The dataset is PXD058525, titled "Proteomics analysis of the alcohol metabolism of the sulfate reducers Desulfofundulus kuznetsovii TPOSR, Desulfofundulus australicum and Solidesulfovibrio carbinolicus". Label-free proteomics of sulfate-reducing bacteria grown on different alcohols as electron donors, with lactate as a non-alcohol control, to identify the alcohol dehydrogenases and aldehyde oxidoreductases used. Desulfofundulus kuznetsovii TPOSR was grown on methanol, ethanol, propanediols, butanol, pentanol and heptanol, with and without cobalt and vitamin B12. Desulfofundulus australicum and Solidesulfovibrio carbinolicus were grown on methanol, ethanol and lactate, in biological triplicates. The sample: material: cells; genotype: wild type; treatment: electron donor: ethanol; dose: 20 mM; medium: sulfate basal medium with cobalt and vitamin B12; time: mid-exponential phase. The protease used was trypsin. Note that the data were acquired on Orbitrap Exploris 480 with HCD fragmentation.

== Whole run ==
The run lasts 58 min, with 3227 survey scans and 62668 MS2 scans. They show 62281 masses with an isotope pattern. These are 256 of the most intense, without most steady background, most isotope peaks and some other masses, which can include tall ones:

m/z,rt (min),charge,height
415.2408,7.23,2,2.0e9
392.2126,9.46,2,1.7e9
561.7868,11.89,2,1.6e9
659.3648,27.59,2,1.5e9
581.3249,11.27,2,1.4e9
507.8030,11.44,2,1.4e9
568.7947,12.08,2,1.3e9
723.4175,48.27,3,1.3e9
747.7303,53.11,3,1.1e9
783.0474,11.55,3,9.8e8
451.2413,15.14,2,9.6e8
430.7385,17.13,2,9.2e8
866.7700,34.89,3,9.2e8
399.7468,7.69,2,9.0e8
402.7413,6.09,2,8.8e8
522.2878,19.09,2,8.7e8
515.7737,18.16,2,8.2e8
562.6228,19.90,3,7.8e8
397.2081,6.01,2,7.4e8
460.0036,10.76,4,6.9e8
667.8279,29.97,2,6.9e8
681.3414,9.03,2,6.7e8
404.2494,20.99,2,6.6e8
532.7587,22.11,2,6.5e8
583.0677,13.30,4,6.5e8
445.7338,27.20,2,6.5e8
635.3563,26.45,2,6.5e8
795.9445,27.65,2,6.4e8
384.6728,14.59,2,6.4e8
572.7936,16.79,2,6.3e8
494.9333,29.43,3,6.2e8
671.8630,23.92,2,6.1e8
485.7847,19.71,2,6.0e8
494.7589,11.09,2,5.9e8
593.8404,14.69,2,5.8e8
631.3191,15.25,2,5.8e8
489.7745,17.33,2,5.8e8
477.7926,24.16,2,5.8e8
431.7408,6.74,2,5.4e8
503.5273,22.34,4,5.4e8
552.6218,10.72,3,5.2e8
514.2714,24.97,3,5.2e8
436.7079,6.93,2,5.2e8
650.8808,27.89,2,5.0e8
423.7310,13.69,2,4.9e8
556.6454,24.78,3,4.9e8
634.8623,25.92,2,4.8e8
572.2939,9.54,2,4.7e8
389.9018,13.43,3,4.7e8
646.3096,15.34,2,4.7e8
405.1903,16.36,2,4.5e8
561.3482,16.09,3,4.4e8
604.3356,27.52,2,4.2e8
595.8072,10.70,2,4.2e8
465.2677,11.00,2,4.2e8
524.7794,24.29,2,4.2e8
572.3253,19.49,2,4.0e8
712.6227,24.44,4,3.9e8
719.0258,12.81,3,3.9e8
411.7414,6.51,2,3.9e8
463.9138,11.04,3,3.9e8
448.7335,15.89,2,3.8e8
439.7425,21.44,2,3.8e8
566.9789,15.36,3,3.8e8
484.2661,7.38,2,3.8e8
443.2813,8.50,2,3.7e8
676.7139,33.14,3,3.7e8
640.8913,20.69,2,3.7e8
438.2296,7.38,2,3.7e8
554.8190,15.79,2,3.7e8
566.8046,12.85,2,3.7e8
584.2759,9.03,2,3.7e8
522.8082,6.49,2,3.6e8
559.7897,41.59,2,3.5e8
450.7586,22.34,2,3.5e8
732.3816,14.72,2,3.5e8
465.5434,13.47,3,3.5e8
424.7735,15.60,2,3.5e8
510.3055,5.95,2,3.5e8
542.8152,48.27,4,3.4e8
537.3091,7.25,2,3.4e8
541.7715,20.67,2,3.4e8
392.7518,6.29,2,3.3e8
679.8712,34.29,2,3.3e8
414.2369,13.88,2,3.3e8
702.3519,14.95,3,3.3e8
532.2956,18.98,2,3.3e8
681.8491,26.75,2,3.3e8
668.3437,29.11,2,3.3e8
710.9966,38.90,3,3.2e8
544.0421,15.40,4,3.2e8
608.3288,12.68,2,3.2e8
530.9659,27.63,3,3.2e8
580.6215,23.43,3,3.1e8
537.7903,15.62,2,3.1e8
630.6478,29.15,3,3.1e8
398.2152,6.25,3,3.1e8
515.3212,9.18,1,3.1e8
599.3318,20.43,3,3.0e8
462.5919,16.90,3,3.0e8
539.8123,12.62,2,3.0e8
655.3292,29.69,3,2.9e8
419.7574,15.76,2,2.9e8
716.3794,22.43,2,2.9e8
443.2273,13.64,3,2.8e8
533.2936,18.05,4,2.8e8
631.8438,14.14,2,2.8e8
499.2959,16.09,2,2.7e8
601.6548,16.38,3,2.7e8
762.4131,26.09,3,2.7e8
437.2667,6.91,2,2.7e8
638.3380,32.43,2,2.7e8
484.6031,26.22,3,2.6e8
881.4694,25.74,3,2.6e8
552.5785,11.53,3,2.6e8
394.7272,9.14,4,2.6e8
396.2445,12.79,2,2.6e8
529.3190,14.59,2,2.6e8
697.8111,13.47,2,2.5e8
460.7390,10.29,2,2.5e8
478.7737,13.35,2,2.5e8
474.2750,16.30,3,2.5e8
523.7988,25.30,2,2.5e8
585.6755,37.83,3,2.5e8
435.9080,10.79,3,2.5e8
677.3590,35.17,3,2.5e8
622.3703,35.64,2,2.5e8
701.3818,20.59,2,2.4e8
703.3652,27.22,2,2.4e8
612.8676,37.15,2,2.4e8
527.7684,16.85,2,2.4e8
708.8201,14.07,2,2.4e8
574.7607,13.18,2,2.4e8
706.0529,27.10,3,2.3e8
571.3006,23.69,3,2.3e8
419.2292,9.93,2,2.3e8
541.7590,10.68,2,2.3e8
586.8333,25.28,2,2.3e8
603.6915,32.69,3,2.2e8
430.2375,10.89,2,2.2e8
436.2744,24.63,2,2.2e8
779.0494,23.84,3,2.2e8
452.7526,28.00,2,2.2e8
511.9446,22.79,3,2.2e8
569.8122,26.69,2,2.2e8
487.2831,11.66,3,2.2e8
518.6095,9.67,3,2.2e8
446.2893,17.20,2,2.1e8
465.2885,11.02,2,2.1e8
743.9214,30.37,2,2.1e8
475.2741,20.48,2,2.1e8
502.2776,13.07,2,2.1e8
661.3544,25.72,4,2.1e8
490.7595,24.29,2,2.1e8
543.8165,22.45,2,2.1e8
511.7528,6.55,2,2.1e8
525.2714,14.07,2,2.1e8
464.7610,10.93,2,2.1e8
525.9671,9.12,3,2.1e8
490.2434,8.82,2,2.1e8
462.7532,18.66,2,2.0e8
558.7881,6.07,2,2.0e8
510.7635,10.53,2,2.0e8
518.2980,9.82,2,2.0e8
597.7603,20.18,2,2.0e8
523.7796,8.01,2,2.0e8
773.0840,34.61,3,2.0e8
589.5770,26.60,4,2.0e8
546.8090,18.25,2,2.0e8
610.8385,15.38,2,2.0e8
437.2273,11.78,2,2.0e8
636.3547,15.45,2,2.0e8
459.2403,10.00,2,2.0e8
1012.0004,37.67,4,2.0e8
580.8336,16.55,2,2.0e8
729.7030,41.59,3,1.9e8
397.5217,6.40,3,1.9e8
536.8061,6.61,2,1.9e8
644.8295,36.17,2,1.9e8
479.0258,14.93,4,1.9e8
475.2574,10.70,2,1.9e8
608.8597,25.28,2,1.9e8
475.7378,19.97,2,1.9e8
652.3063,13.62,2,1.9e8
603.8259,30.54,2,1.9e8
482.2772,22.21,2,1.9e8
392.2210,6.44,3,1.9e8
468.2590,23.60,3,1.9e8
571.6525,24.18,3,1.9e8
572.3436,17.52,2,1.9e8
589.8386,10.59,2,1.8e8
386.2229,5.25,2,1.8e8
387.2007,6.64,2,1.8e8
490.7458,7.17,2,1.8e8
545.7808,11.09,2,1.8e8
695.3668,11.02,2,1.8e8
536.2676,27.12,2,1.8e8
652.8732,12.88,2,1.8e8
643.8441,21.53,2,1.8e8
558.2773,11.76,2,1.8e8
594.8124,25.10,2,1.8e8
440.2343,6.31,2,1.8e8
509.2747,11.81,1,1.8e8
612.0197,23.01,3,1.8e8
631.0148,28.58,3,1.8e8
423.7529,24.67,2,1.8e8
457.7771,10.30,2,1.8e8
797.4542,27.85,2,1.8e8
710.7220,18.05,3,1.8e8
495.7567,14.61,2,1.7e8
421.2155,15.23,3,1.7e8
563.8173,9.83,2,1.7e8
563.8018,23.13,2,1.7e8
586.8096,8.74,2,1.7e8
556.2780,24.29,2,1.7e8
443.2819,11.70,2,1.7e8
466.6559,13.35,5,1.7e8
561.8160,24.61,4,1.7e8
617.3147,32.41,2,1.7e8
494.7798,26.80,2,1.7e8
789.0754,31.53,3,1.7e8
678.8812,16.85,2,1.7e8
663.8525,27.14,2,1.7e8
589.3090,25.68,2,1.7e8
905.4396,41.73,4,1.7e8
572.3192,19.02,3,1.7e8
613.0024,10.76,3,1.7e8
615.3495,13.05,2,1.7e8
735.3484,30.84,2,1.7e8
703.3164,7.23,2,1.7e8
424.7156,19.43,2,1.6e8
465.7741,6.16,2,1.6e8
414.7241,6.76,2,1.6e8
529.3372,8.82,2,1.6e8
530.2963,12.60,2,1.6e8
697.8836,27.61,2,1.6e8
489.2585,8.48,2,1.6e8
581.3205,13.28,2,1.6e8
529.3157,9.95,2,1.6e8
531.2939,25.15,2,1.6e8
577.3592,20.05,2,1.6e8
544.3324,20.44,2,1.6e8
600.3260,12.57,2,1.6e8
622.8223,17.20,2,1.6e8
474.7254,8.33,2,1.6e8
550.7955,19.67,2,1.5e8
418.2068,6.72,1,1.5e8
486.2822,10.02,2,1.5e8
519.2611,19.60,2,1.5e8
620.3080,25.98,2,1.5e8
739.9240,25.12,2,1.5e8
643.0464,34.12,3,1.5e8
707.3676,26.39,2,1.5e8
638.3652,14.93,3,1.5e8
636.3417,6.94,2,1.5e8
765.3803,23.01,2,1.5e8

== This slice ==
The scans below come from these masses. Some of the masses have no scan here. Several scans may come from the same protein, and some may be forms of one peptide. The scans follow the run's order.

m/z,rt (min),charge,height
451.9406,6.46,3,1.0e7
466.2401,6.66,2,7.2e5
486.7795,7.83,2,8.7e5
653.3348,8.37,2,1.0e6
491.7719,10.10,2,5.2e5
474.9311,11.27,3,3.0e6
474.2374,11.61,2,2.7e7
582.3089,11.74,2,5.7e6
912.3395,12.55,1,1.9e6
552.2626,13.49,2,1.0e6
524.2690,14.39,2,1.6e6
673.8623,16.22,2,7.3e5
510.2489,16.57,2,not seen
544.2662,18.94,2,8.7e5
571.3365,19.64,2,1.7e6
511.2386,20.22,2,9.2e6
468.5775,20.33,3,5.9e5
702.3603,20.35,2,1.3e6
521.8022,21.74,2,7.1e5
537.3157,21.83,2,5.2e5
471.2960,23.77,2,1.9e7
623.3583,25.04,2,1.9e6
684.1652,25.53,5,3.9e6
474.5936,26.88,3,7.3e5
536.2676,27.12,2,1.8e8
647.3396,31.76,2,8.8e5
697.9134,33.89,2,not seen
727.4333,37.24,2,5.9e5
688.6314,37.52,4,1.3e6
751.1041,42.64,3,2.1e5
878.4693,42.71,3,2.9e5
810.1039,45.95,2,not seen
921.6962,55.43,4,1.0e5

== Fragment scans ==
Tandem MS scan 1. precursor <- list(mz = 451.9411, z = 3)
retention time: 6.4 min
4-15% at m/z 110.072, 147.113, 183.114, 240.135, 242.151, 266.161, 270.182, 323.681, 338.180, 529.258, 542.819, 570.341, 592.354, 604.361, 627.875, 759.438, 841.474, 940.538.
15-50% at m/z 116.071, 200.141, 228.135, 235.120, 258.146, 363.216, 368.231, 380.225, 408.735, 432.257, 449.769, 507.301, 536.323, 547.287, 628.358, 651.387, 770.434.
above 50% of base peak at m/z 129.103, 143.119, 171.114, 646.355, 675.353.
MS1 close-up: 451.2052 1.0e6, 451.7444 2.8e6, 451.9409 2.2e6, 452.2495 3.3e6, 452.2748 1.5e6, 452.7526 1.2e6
Explained peaks: immonium H at 110.072, y1 at 116.071, a2 at 143.119, b2 at 171.114, internal APA at 240.135, y5^2+ at 242.151, b3 at 270.182, internal PHK at 363.216, y4-H2O at 368.231, y10^2+ at 507.301, internal PAPAAK at 536.323, y11^2+ at 542.819, y12^2+ at 592.354, y13^2+ at 627.875, internal PHKPAP at 628.358, y7 at 651.387
Candidate sequences:
1) VAVAPHKPAPAAKP [0.99]
Source protein: DUF2092 domain-containing protein (C3Y92_16470, A0A4P6I458, Solidesulfovibrio carbinolicus)

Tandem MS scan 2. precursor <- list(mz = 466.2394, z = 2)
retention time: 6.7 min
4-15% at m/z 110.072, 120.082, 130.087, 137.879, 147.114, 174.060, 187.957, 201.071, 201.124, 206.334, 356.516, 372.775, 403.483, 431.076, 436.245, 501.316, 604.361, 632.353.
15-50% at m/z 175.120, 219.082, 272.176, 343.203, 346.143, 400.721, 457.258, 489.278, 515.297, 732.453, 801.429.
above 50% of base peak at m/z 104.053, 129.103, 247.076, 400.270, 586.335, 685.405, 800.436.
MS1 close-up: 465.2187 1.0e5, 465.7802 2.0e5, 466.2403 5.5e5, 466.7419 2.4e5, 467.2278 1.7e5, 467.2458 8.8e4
Explained peaks: immonium M at 104.053, y1 at 175.120, a2 at 219.082, b2 at 247.076, y2 at 272.176, y6^2+ at 343.203, b3 at 346.143, y3 at 400.270, y7^2+ at 400.721, y4 at 515.297, y5 at 586.335, y6 at 685.405, y7 at 800.436
Candidate sequences:
1) MDVADKPR [0.99]
Source protein: DNA-3-methyladenine glycosylase I (C3Y92_10250, A0A4P6I5U8, Solidesulfovibrio carbinolicus)

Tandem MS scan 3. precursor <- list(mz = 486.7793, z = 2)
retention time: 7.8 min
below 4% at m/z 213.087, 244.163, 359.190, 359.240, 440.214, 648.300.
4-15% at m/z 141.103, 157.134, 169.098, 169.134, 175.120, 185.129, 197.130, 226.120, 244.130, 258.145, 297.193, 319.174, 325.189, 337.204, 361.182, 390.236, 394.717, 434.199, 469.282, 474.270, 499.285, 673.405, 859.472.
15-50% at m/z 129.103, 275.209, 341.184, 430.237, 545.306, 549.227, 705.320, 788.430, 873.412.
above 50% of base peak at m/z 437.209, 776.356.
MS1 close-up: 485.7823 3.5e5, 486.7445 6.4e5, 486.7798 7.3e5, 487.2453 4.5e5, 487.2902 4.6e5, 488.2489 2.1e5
Explained peaks: a2 at 157.134, y1 at 175.120, b2 at 185.129, y6^2+ at 337.204, y3 at 361.182, y7^2+ at 394.717, y8^2+ at 430.237, y4 at 474.270, b5 at 499.285, y5 at 545.306, y6 at 673.405, y7 at 788.430, y8 at 859.472
Candidate sequences:
1) IADKALADR [0.99]
Source protein: Uncharacterized protein (C3Y92_10645, A0A4P6HL11, Solidesulfovibrio carbinolicus)
Likely interfering peptide: VPAGVDDGSR/2 at m/z 486.74, with b2 at 197.130, y3 at 319.174, b4 at 325.189, y4 at 434.199, y5 at 549.227, y6 at 648.300, y7 at 705.320, y8 at 776.356, y9 at 873.412

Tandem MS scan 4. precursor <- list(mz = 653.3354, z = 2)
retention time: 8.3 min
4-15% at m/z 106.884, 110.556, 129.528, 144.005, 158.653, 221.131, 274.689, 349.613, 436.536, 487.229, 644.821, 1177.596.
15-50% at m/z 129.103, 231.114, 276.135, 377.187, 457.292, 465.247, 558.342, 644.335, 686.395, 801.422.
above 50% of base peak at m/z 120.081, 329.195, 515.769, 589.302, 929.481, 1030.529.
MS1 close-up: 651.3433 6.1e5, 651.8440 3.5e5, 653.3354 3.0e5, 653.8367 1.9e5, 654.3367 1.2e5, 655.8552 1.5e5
Explained peaks: immonium F at 120.081, b3 at 276.135, y3 at 329.195, b4 at 377.187, y4 at 457.292, y9^2+ at 465.247, b6-H2O at 487.229, y10^2+ at 515.769, y5 at 558.342, y11^2+ at 589.302, p-H2O^2+ at 644.335, p-NH3^2+ at 644.821, y6 at 686.395, y7 at 801.422, y9 at 929.481, y10 at 1030.529, y11 at 1177.596
Candidate sequences:
1) GAFTGADQTKPGR [0.99]
Source protein: Sigma-54-dependent Fis family transcriptional regulator (C3Y92_12255, A0A4P6HLD4, Solidesulfovibrio carbinolicus)

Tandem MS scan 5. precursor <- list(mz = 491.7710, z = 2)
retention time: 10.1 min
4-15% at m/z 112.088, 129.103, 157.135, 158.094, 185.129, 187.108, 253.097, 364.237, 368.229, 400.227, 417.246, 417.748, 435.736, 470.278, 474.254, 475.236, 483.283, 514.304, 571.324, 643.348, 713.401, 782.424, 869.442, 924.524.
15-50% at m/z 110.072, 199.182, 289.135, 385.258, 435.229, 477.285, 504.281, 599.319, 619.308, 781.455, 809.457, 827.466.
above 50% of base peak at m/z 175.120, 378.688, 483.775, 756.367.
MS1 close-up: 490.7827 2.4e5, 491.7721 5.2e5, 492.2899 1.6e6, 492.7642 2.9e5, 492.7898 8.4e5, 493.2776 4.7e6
Explained peaks: immonium H at 110.072, immonium R-NH3 at 112.088, y1-NH3 at 158.094, y1 at 175.120, a2 at 199.182, internal HD at 253.097, b3 at 364.237, y6^2+ at 378.688, y7^2+ at 435.229, y4 at 504.281, y5 at 619.308, y6 at 756.367
Candidate sequences:
1) IIHDLSER [0.90]
Source protein: Sigma-54-dependent Fis family transcriptional regulator (C3Y92_12255, A0A4P6HLD4, Solidesulfovibrio carbinolicus)

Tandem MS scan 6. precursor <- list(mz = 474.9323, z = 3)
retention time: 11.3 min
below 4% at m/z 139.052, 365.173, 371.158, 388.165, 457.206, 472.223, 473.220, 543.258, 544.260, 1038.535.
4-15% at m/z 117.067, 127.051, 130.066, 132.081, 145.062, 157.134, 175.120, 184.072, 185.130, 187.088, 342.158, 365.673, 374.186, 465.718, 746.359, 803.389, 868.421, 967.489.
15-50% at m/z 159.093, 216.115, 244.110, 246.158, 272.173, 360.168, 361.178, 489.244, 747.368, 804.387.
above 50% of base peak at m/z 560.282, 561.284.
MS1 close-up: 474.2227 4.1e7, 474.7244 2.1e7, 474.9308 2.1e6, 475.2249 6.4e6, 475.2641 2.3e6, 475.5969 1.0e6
Explained peaks: nothing assigned
Candidate sequences: none found

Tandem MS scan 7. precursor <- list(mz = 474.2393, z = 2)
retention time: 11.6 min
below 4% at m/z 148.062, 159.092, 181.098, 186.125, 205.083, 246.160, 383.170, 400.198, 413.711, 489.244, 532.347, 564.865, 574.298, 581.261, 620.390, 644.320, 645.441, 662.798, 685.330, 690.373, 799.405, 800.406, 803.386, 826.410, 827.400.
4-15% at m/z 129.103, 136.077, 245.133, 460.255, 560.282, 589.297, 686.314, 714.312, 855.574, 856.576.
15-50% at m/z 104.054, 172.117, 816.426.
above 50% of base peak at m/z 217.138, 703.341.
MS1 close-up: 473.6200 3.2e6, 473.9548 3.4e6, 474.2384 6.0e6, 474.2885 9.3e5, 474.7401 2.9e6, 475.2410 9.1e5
Explained peaks: immonium M at 104.054, y1 at 148.062, y2 at 205.083, a2 at 217.138, b2 at 245.133, internal NER at 400.198, y4 at 460.255, y5 at 589.297, b5 at 644.320, y6-H2O at 685.330, y6-NH3 at 686.314, y6 at 703.341, y7-NH3 at 799.405, b7 at 800.406, y7 at 816.426
Candidate sequences:
1) MINERVGE [0.99]
Source protein: MBL fold metallo-hydrolase (C3Y92_04040, A0A4P6HJ40, Solidesulfovibrio carbinolicus)

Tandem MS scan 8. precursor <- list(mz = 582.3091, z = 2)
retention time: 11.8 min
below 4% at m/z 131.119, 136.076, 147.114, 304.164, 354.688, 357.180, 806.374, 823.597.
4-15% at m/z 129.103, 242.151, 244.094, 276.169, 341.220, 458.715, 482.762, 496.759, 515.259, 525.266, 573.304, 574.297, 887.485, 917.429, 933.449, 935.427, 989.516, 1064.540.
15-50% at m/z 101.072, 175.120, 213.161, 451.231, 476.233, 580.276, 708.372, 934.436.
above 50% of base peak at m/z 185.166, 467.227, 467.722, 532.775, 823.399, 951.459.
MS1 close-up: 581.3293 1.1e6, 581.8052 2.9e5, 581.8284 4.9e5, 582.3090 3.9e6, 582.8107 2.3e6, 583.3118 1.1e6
Explained peaks: immonium Q at 101.072, y1 at 175.120, a2 at 185.166, b2 at 213.161, internal LQ at 242.151, internal QD at 244.094, y2 at 304.164, b3 at 341.220, y5^2+ at 354.688, internal LQD at 357.180, y3 at 451.231, y7-H2O^2+ at 467.227, y7-NH3^2+ at 467.722, y7^2+ at 476.233, y8^2+ at 532.775, p-H2O^2+ at 573.304, y4 at 580.276, y5 at 708.372, y6-NH3 at 806.374, y6 at 823.399, y7-H2O at 933.449, y7-NH3 at 934.436, y7 at 951.459, y8 at 1064.540
Candidate sequences:
1) VLQDKEFER [0.99]
Source protein: Sigma-54-dependent Fis family transcriptional regulator (C3Y92_12255, A0A4P6HLD4, Solidesulfovibrio carbinolicus)

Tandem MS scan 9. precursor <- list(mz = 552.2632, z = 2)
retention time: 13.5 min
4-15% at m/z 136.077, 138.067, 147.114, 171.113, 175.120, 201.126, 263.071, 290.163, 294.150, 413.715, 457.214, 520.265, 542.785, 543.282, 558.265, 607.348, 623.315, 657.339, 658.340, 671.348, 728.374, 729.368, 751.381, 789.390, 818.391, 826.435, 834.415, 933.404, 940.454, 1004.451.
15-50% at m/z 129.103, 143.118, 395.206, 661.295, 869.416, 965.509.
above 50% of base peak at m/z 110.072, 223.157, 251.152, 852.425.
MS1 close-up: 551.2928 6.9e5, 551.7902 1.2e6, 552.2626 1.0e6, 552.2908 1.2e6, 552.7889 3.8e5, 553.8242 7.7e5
Explained peaks: y1-H2O at 129.103, immonium Y at 136.077, a2 at 143.118, y1 at 147.114, b2 at 171.113, y2 at 294.150, y3 at 457.214, p-CH4SO^2+ at 520.265, y4 at 558.265, y5-CH4SO at 607.348, y5 at 671.348, y6 at 818.391, y7-CH4SO at 869.416, y7 at 933.404, y8-CH4SO at 940.454, y8 at 1004.451
Candidate sequences:
1) VADM[+15.9949]LTYM[+15.9949]K [0.90]
Source protein: MBL fold metallo-hydrolase (C3Y92_04040, A0A4P6HJ40, Solidesulfovibrio carbinolicus)
Likely interfering peptide: HLTQLDGYR/2 at m/z 551.79, with y1 at 175.120, b2 at 251.152, y3 at 395.206, y5 at 623.315, y6 at 751.381, y7 at 852.425, y8 at 965.509

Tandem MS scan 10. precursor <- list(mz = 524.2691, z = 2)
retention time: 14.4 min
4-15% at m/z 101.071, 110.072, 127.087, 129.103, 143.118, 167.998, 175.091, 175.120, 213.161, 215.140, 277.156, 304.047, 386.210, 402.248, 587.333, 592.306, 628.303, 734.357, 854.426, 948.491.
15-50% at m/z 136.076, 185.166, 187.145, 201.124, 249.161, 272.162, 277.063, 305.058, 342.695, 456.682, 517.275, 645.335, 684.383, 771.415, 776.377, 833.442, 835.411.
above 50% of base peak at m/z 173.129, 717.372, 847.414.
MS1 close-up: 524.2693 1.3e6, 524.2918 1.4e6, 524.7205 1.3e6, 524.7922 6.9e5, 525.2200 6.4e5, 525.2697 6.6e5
Explained peaks: immonium Q at 101.071, a2 at 173.129, y1 at 175.120, b2 at 201.124, b3 at 272.162, y3 at 402.248, y4 at 517.275, y5-NH3 at 628.303, y5 at 645.335, y6 at 776.377, y7 at 847.414
Candidate sequences:
1) SLAMQDVQR [0.99]
Source protein: Sigma-54-dependent Fis family transcriptional regulator (C3Y92_12255, A0A4P6HLD4, Solidesulfovibrio carbinolicus)

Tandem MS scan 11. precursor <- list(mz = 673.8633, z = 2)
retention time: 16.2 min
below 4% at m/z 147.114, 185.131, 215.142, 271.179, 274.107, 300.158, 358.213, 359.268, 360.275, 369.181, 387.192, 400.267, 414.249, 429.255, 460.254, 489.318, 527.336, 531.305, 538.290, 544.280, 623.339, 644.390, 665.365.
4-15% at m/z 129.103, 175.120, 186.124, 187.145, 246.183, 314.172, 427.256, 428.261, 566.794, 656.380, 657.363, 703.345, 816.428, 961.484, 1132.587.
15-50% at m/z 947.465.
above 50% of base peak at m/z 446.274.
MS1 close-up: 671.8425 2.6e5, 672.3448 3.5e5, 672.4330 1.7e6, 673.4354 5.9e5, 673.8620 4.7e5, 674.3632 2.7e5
Relative to scan 7, the neutral mass is about 399.25 Da heavier. Recurring here: scan 7's y4, y6 and y7. Shifted by that mass: that scan's b2 to 644.390 (b6 here).
Explained peaks: a2 at 187.145, b2 at 215.142, b4 at 400.267, y4 at 460.254, b5 at 531.305, y9^2+ at 538.290, y10^2+ at 566.794, y11^2+ at 623.339, b6 at 644.390, y6 at 703.345, y7 at 816.428, y8 at 947.465, y10 at 1132.587
Candidate sequences:
1) TIGKMINERVGE [0.99]
Source protein: MBL fold metallo-hydrolase (C3Y92_04040, A0A4P6HJ40, Solidesulfovibrio carbinolicus)

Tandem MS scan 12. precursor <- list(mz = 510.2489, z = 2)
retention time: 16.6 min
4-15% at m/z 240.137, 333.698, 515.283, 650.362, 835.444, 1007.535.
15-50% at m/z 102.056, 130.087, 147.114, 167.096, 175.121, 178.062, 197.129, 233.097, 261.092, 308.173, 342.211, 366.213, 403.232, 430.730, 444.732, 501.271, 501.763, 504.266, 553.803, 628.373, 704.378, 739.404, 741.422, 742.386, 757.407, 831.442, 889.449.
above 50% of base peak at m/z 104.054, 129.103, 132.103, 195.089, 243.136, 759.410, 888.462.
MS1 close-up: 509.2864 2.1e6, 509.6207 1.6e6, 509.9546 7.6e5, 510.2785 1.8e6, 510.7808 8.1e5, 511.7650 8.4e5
Explained peaks: nothing assigned
Candidate sequences: no reliable match

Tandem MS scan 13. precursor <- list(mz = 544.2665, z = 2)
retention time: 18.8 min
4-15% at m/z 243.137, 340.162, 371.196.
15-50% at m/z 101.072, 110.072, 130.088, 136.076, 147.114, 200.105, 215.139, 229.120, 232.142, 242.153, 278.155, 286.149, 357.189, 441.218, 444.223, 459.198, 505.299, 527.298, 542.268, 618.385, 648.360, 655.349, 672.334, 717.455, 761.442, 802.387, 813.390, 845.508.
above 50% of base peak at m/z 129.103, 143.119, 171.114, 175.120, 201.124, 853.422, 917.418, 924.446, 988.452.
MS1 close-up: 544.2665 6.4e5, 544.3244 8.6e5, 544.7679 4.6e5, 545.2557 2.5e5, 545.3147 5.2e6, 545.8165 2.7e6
Compared with scan 9, the neutral mass is about 15.99 Da lighter. The peaks in common include scan 9's b2 and y1. Shifted by that mass: that scan's y2 to 278.155, y3 to 441.218, y4 to 542.268, y5 to 655.349, y6 to 802.387.
Explained peaks: y1-H2O at 129.103, y1-NH3 at 130.088, immonium Y at 136.076, a2 at 143.119, y1 at 147.114, b2 at 171.114, y2 at 278.155, y3 at 441.218, y4 at 542.268, y5 at 655.349, y6 at 802.387, y7-CH4SO at 853.422, y7 at 917.418, y8 at 988.452
Candidate sequences:
1) VADM[+15.9949]LTYMK [0.99]
Source protein: MBL fold metallo-hydrolase (C3Y92_04040, A0A4P6HJ40, Solidesulfovibrio carbinolicus)

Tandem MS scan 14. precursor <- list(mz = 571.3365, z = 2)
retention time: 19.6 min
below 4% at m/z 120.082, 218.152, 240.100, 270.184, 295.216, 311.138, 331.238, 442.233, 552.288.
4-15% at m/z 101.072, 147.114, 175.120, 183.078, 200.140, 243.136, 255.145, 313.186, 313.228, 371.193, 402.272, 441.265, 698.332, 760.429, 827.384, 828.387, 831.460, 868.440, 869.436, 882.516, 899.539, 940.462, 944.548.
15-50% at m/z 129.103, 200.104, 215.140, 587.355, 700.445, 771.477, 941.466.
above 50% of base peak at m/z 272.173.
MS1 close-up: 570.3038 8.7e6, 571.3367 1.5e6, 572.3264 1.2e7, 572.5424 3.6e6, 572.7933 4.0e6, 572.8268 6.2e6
Explained peaks: immonium Q at 101.072, y1-H2O at 129.103, y1 at 147.114, y2-H2O at 200.140, a2 at 215.140, y2 at 218.152, b2 at 243.136, y3-H2O at 313.228, y3 at 331.238, b3 at 371.193, y4 at 402.272, b4 at 442.233, y6 at 587.355, y7 at 700.445, y8 at 771.477, y9-NH3 at 882.516, y9 at 899.539
Candidate sequences:
1) LEQALGQALAK [0.99]
Source protein: DUF2092 domain-containing protein (C3Y92_16470, A0A4P6I458, Solidesulfovibrio carbinolicus)

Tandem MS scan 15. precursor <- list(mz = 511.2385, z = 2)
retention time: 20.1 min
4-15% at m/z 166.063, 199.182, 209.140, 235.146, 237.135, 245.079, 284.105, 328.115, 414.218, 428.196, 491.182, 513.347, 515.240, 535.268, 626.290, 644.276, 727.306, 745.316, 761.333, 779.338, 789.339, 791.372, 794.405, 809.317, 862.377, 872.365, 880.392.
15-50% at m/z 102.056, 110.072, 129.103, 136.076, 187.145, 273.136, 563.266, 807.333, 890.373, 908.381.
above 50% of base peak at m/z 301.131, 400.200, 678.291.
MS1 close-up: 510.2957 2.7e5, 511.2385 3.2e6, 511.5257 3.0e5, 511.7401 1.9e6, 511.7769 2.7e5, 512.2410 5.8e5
Explained peaks: a1 at 102.056, b2 at 245.079, b3-H2O at 328.115, y5 at 563.266, a8 at 862.377, b8-H2O at 872.365, b8 at 890.373
Candidate sequences:
1) EDTLTDTNL [0.55]
Source protein: Aldehyde ferredoxin oxidoreductase (GFC01_00170, A0A6N7IM69, Desulfofundulus thermobenzoicus), if the peptide is right

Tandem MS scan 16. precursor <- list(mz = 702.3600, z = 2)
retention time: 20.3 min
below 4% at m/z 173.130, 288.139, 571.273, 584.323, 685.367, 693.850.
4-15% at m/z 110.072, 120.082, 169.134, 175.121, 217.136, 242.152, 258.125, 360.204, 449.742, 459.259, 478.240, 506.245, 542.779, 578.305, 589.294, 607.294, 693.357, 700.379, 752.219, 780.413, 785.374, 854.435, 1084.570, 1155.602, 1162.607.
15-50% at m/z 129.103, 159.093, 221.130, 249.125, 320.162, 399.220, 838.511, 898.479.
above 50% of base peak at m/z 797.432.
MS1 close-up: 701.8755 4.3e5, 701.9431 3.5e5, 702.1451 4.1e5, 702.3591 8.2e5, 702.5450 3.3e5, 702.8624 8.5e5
Explained peaks: immonium F at 120.082, immonium W at 159.093, y1 at 175.121, a2 at 221.130, b2 at 249.125, internal AW at 258.125, internal WT at 288.139, b3 at 320.162, y3 at 360.204, y7^2+ at 399.220, y8^2+ at 449.742, b4 at 506.245, y9^2+ at 542.779, y10^2+ at 578.305, b5 at 607.294, p-H2O^2+ at 693.357, p-NH3^2+ at 693.850, y6 at 700.379, y7-NH3 at 780.413, y7 at 797.432, y8 at 898.479, y9 at 1084.570, y10 at 1155.602
Candidate sequences:
1) TFAWTPPKDANR [0.99]
Source protein: DUF2092 domain-containing protein (C3Y92_16470, A0A4P6I458, Solidesulfovibrio carbinolicus)

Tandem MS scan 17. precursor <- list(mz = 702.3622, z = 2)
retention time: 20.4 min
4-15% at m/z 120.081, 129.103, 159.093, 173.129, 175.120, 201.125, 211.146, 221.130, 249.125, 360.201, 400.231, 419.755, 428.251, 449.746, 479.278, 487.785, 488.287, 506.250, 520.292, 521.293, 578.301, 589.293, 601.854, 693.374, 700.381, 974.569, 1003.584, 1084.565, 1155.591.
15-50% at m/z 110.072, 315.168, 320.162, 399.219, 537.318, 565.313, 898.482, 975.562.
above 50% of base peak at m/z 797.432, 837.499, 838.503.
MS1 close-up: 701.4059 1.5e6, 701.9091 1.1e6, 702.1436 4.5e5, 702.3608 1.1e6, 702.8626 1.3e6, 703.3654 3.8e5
Same precursor as scan 16 and at about the same time. Recurring here: that scan's y6, y7, y7^2+, y8, y8^2+, y9, y10 and y10^2+.
Explained peaks: immonium F at 120.081, immonium W at 159.093, y1 at 175.120, a2 at 221.130, b2 at 249.125, internal KDA at 315.168, b3 at 320.162, y3 at 360.201, y7^2+ at 399.219, y8^2+ at 449.746, b4 at 506.250, y10^2+ at 578.301, y6 at 700.381, y7 at 797.432, y8 at 898.482, y9 at 1084.565, y10 at 1155.591
Candidate sequences:
1) TFAWTPPKDANR [0.99]
Source protein: DUF2092 domain-containing protein (C3Y92_16470, A0A4P6I458, Solidesulfovibrio carbinolicus)

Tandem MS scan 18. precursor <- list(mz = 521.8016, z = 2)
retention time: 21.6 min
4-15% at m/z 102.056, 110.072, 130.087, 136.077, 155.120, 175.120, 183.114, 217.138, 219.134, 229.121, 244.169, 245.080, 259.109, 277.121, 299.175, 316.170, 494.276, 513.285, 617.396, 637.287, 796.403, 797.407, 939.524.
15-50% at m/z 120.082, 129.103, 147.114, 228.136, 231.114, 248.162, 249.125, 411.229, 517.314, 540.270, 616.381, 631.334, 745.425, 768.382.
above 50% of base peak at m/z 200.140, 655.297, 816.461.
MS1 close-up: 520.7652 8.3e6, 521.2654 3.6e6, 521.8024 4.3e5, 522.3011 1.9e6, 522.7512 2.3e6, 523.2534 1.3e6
Explained peaks: immonium E at 102.056, y1-H2O at 129.103, y1-NH3 at 130.087, y1 at 147.114, a3 at 200.140, b3 at 228.136, b4 at 299.175, p-NH3^2+ at 513.285, b9 at 797.407
Candidate sequences:
1) GIGAELAQGVK [0.90]
Source protein: Aldehyde ferredoxin oxidoreductase (GFC01_00170, A0A6N7IM69, Desulfofundulus thermobenzoicus)

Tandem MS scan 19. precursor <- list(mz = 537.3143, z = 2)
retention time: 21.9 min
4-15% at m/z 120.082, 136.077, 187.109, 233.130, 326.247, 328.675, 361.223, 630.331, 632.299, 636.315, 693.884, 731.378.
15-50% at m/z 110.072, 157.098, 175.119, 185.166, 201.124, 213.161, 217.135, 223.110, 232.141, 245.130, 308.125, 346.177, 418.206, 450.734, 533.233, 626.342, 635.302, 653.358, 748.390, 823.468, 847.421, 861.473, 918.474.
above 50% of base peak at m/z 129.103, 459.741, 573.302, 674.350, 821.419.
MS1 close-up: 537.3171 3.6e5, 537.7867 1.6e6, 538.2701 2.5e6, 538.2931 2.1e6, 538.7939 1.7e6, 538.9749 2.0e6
Explained peaks: y1-H2O at 129.103, a2 at 185.166, y2-NH3 at 187.109, b2 at 213.161, b3 at 326.247, y7 at 635.302, y8 at 748.390, y9 at 861.473
Candidate sequences:
1) VLLLGESGTGK [0.75]
2) VLILGESGTGK [0.15]
Source protein: Sigma-54-dependent Fis family transcriptional regulator (C3Y92_12255, A0A4P6HLD4, Solidesulfovibrio carbinolicus)
Likely interfering peptide: GVPFTPDVSR/2 at m/z 537.79, with b2 at 157.098, y1 at 175.119, y3 at 361.223, y5 at 573.302, y6 at 674.350, y7 at 821.419, y8 at 918.474

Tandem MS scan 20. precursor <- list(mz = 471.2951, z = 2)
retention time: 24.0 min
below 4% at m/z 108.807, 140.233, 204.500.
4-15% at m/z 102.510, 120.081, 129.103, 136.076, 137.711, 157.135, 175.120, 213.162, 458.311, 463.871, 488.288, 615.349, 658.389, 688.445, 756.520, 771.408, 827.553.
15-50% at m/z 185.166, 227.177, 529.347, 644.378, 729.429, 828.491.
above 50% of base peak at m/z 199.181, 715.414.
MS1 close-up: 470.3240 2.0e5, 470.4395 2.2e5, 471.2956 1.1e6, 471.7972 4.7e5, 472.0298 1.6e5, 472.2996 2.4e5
Explained peaks: y1 at 175.120, a2 at 199.181, b2 at 227.177, y4 at 458.311, y5 at 529.347, y6 at 644.378, y7 at 715.414, y8 at 828.491
Candidate sequences:
1) LLADAGIIR [0.99]
Source protein: DNA-3-methyladenine glycosylase I (C3Y92_10250, A0A4P6I5U8, Solidesulfovibrio carbinolicus)

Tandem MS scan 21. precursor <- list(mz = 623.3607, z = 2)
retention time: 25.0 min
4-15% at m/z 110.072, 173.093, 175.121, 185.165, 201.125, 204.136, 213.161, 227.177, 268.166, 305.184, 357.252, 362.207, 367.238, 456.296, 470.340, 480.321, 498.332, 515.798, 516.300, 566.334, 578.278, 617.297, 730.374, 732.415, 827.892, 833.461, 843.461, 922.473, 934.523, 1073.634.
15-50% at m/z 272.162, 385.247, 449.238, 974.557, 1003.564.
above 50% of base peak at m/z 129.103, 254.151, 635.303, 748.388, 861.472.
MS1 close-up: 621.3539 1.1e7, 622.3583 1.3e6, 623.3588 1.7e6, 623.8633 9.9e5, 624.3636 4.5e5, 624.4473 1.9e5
Explained peaks: y1-H2O at 129.103, b2 at 173.093, internal VL-CO at 185.165, internal TV at 201.125, y2 at 204.136, internal VL at 213.161, internal LL at 227.177, b3-H2O at 254.151, b3 at 272.162, y3 at 305.184, a4 at 357.252, y4 at 362.207, b4-H2O at 367.238, b4 at 385.247, y5 at 449.238, a5 at 470.340, b5-H2O at 480.321, b5 at 498.332, y6 at 578.278, y7-H2O at 617.297, y7 at 635.303, y8-H2O at 730.374, y8 at 748.388, y9-H2O at 843.461, y9 at 861.472, y10 at 974.557, y11 at 1073.634
Candidate sequences:
1) ATVLLLGESGTGK [0.99]
Source protein: Sigma-54-dependent Fis family transcriptional regulator (C3Y92_12255, A0A4P6HLD4, Solidesulfovibrio carbinolicus)

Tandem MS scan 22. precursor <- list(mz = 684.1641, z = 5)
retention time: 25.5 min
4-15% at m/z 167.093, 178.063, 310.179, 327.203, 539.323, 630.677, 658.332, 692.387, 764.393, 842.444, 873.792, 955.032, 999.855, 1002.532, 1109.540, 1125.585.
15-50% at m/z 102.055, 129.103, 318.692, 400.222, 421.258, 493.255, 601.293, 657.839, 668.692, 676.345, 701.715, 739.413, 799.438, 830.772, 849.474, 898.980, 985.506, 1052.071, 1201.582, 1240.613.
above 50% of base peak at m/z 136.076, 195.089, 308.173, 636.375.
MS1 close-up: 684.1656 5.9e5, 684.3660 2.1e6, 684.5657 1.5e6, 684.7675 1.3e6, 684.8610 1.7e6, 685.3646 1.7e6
Explained peaks: nothing assigned
Candidate sequences: unidentified

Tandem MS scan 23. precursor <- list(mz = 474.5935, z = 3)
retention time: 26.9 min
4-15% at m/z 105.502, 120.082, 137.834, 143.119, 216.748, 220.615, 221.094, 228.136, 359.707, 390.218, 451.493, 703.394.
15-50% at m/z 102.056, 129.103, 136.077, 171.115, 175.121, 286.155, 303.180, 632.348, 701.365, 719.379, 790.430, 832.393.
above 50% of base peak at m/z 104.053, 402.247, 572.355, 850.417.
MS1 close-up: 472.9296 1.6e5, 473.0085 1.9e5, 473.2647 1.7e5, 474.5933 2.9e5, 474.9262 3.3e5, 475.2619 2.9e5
Explained peaks: immonium E at 102.056, immonium M at 104.053, immonium F at 120.082, internal VA-CO at 143.119, internal VA at 171.115, y1 at 175.121, internal NL at 228.136, y2-NH3 at 286.155, y2 at 303.180, b3 at 390.218, y3 at 402.247, y5 at 572.355, b5 at 632.348, b6-H2O at 701.365, y6 at 703.394, b6 at 719.379, y7 at 790.430, b7 at 850.417
Candidate sequences:
1) KFNLESMVAVQR [0.99]
Source protein: Sigma-54-dependent Fis family transcriptional regulator (C3Y92_12255, A0A4P6HLD4, Solidesulfovibrio carbinolicus)

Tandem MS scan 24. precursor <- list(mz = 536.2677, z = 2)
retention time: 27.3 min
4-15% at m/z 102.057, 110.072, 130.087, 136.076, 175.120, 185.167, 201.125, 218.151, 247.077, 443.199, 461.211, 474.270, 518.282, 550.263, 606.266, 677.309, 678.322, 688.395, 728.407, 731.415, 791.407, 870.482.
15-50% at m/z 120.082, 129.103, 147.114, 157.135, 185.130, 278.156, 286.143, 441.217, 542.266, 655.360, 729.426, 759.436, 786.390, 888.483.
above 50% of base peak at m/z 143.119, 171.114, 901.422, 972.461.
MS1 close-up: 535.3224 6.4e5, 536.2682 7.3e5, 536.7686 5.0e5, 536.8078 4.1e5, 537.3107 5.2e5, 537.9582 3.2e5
Compared with scan 13, this peptide measures about 16.00 Da lighter. Recurring here: that scan's b2, y1, y2, y3, y4 and y5. Moved by the same mass: scan 13's y6 to 786.390, y7 to 901.422, y8 to 972.461.
Explained peaks: y1-H2O at 129.103, y1-NH3 at 130.087, immonium Y at 136.076, a2 at 143.119, y1 at 147.114, b2 at 171.114, internal DM at 247.077, y2 at 278.156, b3 at 286.143, y3 at 441.217, internal DMLT at 461.211, y4 at 542.266, y5 at 655.360, y6 at 786.390, y7 at 901.422, y8 at 972.461
Candidate sequences:
1) VADMLTYMK [0.99]
Source protein: MBL fold metallo-hydrolase (C3Y92_04040, A0A4P6HJ40, Solidesulfovibrio carbinolicus)

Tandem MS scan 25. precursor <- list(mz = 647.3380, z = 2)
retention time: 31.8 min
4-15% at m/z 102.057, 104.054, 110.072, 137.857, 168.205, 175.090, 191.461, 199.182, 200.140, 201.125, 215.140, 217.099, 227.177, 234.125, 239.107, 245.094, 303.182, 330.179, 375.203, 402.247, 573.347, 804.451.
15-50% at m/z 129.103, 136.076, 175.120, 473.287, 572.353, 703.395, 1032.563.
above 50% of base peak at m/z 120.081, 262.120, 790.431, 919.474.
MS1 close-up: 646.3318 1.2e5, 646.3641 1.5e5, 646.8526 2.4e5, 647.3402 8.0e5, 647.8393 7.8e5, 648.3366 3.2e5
Against scan 23, the neutral mass is about 128.10 Da lighter. Recurring here: that scan's y1, y2, y3, y5, y6 and y7. Shifted by that mass: scan 23's b3 to 262.120 (b2 here).
Explained peaks: immonium E at 102.057, immonium M at 104.054, immonium F at 120.081, y1 at 175.120, a2 at 234.125, b2-NH3 at 245.094, b2 at 262.120, y2 at 303.182, b3 at 375.203, y3 at 402.247, y4 at 473.287, y5 at 572.353, y6 at 703.395, y7 at 790.431, y8 at 919.474, y9 at 1032.563
Candidate sequences:
1) FNLESMVAVQR [0.99]
Source protein: Sigma-54-dependent Fis family transcriptional regulator (C3Y92_12255, A0A4P6HLD4, Solidesulfovibrio carbinolicus)

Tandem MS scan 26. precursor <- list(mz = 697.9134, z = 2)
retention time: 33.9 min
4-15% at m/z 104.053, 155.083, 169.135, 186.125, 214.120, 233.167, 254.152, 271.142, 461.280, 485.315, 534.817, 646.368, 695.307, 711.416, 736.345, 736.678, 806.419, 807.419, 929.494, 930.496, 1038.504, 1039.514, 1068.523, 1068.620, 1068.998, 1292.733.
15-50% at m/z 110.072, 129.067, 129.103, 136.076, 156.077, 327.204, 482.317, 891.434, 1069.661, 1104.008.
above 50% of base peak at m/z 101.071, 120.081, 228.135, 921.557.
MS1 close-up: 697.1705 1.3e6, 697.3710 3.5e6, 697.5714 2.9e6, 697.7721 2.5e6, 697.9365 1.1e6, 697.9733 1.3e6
Explained peaks: immonium Q at 101.071, immonium F at 120.081, internal NV-CO at 186.125, internal NV at 214.120, b2 at 228.135, b3 at 327.204, y8^2+ at 461.280, y4 at 482.317, y9^2+ at 534.817, y6 at 711.416, y8 at 921.557, y9 at 1068.620
Candidate sequences:
1) LNVFPLQTPPLR [0.90]
Source protein: Sigma-54-dependent Fis family transcriptional regulator (C3Y92_12255, A0A4P6HLD4, Solidesulfovibrio carbinolicus)

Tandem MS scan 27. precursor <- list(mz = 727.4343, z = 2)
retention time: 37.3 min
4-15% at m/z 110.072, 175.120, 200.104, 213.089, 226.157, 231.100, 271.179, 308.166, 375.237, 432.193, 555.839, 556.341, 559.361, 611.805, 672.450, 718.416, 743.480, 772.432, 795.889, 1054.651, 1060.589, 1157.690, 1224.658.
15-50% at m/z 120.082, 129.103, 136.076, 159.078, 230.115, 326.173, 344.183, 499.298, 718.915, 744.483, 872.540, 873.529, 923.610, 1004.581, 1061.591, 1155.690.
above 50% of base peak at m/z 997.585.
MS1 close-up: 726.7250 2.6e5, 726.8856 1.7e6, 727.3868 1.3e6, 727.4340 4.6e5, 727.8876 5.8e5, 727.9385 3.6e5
Explained peaks: nothing assigned
Candidate sequences: none found
Seems to contain ions of: TGAYGMEALALSLR/2 at m/z 726.88, with b2 at 159.078, y1 at 175.120, b3 at 230.115, y3 at 375.237, y5 at 559.361, y7 at 743.480, y10 at 1060.589

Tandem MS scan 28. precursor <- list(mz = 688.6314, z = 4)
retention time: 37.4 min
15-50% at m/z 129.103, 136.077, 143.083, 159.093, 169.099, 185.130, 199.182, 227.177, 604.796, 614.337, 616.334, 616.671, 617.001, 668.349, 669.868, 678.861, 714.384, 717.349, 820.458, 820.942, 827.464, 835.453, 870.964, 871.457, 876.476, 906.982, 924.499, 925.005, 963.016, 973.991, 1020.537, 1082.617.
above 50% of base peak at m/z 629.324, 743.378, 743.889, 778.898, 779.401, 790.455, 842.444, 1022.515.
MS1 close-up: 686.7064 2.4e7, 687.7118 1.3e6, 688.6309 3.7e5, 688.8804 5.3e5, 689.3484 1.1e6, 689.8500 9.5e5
Explained peaks: immonium Y at 136.077, internal AA at 143.083, internal LA at 185.130, a2 at 199.182, b2 at 227.177, y4 at 614.337, y10^2+ at 629.324, y11^2+ at 678.861, y12^2+ at 743.378, y13^2+ at 778.898, y13^2+ iso1 at 779.401, b8 at 827.464, y14^2+ at 835.453, y23^3+ at 842.444, y15^2+ at 870.964, b18-H2O^2+ at 876.476, y17^2+ at 963.016, y18^2+ at 1020.537, b11 at 1082.617
Candidate sequences:
1) ILAATNKDLAALAEVGAFRPDLYYR [0.90]
Source protein: Sigma-54-dependent Fis family transcriptional regulator (C3Y92_12255, A0A4P6HLD4, Solidesulfovibrio carbinolicus)

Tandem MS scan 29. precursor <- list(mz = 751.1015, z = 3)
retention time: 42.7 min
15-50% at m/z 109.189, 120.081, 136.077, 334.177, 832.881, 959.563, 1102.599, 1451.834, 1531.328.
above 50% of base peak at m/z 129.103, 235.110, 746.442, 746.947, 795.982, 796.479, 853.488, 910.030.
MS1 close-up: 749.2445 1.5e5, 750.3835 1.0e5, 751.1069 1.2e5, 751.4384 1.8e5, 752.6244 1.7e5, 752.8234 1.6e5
Explained peaks: y1-H2O at 129.103, immonium Y at 136.077, b2 at 235.110, b3 at 334.177, y14^2+ at 746.442, y14^2+ iso1 at 746.947, y15^2+ at 795.982, y15^2+ iso1 at 796.479, y16^2+ at 853.488, y17^2+ at 910.030, y18^2+ at 959.563
Candidate sequences:
1) AYVVLDVPPRLEQALGQALAK [0.90]
Source protein: DUF2092 domain-containing protein (C3Y92_16470, A0A4P6I458, Solidesulfovibrio carbinolicus)

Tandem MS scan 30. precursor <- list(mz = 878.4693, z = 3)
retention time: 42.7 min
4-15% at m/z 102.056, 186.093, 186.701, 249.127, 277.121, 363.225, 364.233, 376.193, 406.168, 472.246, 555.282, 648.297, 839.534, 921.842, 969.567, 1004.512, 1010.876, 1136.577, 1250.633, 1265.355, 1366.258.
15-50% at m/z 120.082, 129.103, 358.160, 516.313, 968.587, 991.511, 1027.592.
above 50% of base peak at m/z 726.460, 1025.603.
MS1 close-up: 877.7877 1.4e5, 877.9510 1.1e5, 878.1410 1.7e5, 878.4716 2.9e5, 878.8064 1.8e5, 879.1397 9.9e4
Explained peaks: immonium E at 102.056, immonium F at 120.082, y1-H2O at 129.103, a2 at 249.127, b2 at 277.121, internal FLD at 376.193, b3 at 406.168, y5 at 516.313, y7 at 726.460, y8 at 839.534, y9 at 968.587, y10 at 1025.603
Candidate sequences:
1) FEEAN[+0.9840]KGTIFLDEIGELPLGLQAK [0.60]
2) FEEANKGTIFLDEIGELPLGLQAK as its M+1 isotope [0.30]
Source protein: Sigma-54-dependent Fis family transcriptional regulator (C3Y92_12255, A0A4P6HLD4, Solidesulfovibrio carbinolicus)

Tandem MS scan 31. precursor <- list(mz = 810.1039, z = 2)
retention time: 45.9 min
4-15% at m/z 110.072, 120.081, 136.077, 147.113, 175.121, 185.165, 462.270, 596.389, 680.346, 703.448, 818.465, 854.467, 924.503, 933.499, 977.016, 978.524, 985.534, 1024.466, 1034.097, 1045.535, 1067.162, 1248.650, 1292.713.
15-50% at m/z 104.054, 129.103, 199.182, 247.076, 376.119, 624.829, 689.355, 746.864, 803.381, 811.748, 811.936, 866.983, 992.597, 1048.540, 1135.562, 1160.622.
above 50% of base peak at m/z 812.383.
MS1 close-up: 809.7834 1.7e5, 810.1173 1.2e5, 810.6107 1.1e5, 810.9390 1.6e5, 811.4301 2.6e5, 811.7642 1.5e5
Explained peaks: nothing assigned
Candidate sequences: none found

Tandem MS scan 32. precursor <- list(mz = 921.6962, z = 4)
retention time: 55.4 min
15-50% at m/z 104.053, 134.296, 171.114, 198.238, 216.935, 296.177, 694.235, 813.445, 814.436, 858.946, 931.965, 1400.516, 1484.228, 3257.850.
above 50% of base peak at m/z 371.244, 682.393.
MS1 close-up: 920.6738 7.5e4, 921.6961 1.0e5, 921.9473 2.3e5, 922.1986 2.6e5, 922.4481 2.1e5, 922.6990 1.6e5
Explained peaks: immonium M at 104.053, b2 at 171.114, y3 at 371.244, y6 at 682.393, b19-H2O^2+ at 931.965
Candidate sequences:
1) IGAAFGSYGWSGEAVKDIAGWLGEMGMEMPVDPVR [0.60]
Source protein: MBL fold metallo-hydrolase (C3Y92_04040, A0A4P6HJ40, Solidesulfovibrio carbinolicus), if the peptide is right

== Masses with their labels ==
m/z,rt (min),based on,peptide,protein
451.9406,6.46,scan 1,VAVAPHKPAPAAKP,DUF2092 domain-containing protein (A0A4P6I458)
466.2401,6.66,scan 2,MDVADKPR,DNA-3-methyladenine glycosylase I (A0A4P6I5U8)
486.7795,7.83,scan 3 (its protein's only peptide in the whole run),IADKALADR,Uncharacterized protein (A0A4P6HL11) (rests on one peptide)
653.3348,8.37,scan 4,GAFTGADQTKPGR,Sigma-54-dependent Fis family transcriptional regulator (A0A4P6HLD4)
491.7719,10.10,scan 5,IIHDLSER,Sigma-54-dependent Fis family transcriptional regulator (A0A4P6HLD4)
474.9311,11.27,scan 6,unlabelled,-
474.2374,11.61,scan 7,MINERVGE,MBL fold metallo-hydrolase (A0A4P6HJ40)
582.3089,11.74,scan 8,VLQDKEFER,Sigma-54-dependent Fis family transcriptional regulator (A0A4P6HLD4)
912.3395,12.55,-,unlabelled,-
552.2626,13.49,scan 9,VADM[+15.9949]LTYM[+15.9949]K,MBL fold metallo-hydrolase (A0A4P6HJ40)
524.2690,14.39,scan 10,SLAMQDVQR,Sigma-54-dependent Fis family transcriptional regulator (A0A4P6HLD4)
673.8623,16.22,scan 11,TIGKMINERVGE,MBL fold metallo-hydrolase (A0A4P6HJ40)
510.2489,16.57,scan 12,unlabelled,-
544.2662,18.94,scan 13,VADM[+15.9949]LTYMK,MBL fold metallo-hydrolase (A0A4P6HJ40)
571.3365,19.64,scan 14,LEQALGQALAK,DUF2092 domain-containing protein (A0A4P6I458)
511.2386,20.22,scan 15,EDTLTDTNL (uncertain),"Aldehyde ferredoxin oxidoreductase (A0A6N7IM69), if the peptide is right"
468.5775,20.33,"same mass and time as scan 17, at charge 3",TFAWTPPKDANR,DUF2092 domain-containing protein (A0A4P6I458)
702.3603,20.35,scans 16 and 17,TFAWTPPKDANR,DUF2092 domain-containing protein (A0A4P6I458)
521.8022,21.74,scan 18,GIGAELAQGVK,Aldehyde ferredoxin oxidoreductase (A0A6N7IM69)
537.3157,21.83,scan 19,VLLLGESGTGK (I or L uncertain),Sigma-54-dependent Fis family transcriptional regulator (A0A4P6HLD4)
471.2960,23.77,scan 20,LLADAGIIR,DNA-3-methyladenine glycosylase I (A0A4P6I5U8)
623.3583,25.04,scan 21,ATVLLLGESGTGK,Sigma-54-dependent Fis family transcriptional regulator (A0A4P6HLD4)
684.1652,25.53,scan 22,unlabelled,-
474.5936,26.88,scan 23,KFNLESMVAVQR,Sigma-54-dependent Fis family transcriptional regulator (A0A4P6HLD4)
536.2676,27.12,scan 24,VADMLTYMK,MBL fold metallo-hydrolase (A0A4P6HJ40)
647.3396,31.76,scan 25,FNLESMVAVQR,Sigma-54-dependent Fis family transcriptional regulator (A0A4P6HLD4)
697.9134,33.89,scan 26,LNVFPLQTPPLR,Sigma-54-dependent Fis family transcriptional regulator (A0A4P6HLD4)
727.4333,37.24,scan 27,unlabelled,-
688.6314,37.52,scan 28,ILAATNKDLAALAEVGAFRPDLYYR,Sigma-54-dependent Fis family transcriptional regulator (A0A4P6HLD4)
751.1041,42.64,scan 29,AYVVLDVPPRLEQALGQALAK,DUF2092 domain-containing protein (A0A4P6I458)
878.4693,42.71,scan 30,FEEAN[+0.9840]KGTIFLDEIGELPLGLQAK (uncertain),Sigma-54-dependent Fis family transcriptional regulator (A0A4P6HLD4)
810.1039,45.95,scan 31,unlabelled,-
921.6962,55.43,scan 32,IGAAFGSYGWSGEAVKDIAGWLGEMGMEMPVDPVR (uncertain),"MBL fold metallo-hydrolase (A0A4P6HJ40), if the peptide is right"

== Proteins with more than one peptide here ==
- Scans 1, 14, 16, 17 and 29: 4 peptides of DUF2092 domain-containing protein (C3Y92_16470, A0A4P6I458, Solidesulfovibrio carbinolicus). These scans cover residues 114-134 and 230-255 of its 255 residues.
- Scans 2 and 20: 2 peptides of DNA-3-methyladenine glycosylase I (C3Y92_10250, A0A4P6I5U8, Solidesulfovibrio carbinolicus). These scans cover residues 1-8 and 84-92 of its 194 residues.
- Scans 4, 5, 8, 10, 19, 21, 23, 25, 26, 28 and 30: 11 peptides of Sigma-54-dependent Fis family transcriptional regulator (C3Y92_12255, A0A4P6HLD4, Solidesulfovibrio carbinolicus). These scans cover residues 202-210, 220-232, 238-245, 273-309, 313-321, 334-370 and 504-515 of its 519 residues.
- Scans 7, 9, 11, 13 and 24: 3 peptides of MBL fold metallo-hydrolase (C3Y92_04040, A0A4P6HJ40, Solidesulfovibrio carbinolicus). These scans cover residues 322-330 and 391-402 of its 402 residues. Scan 32 may belong here too.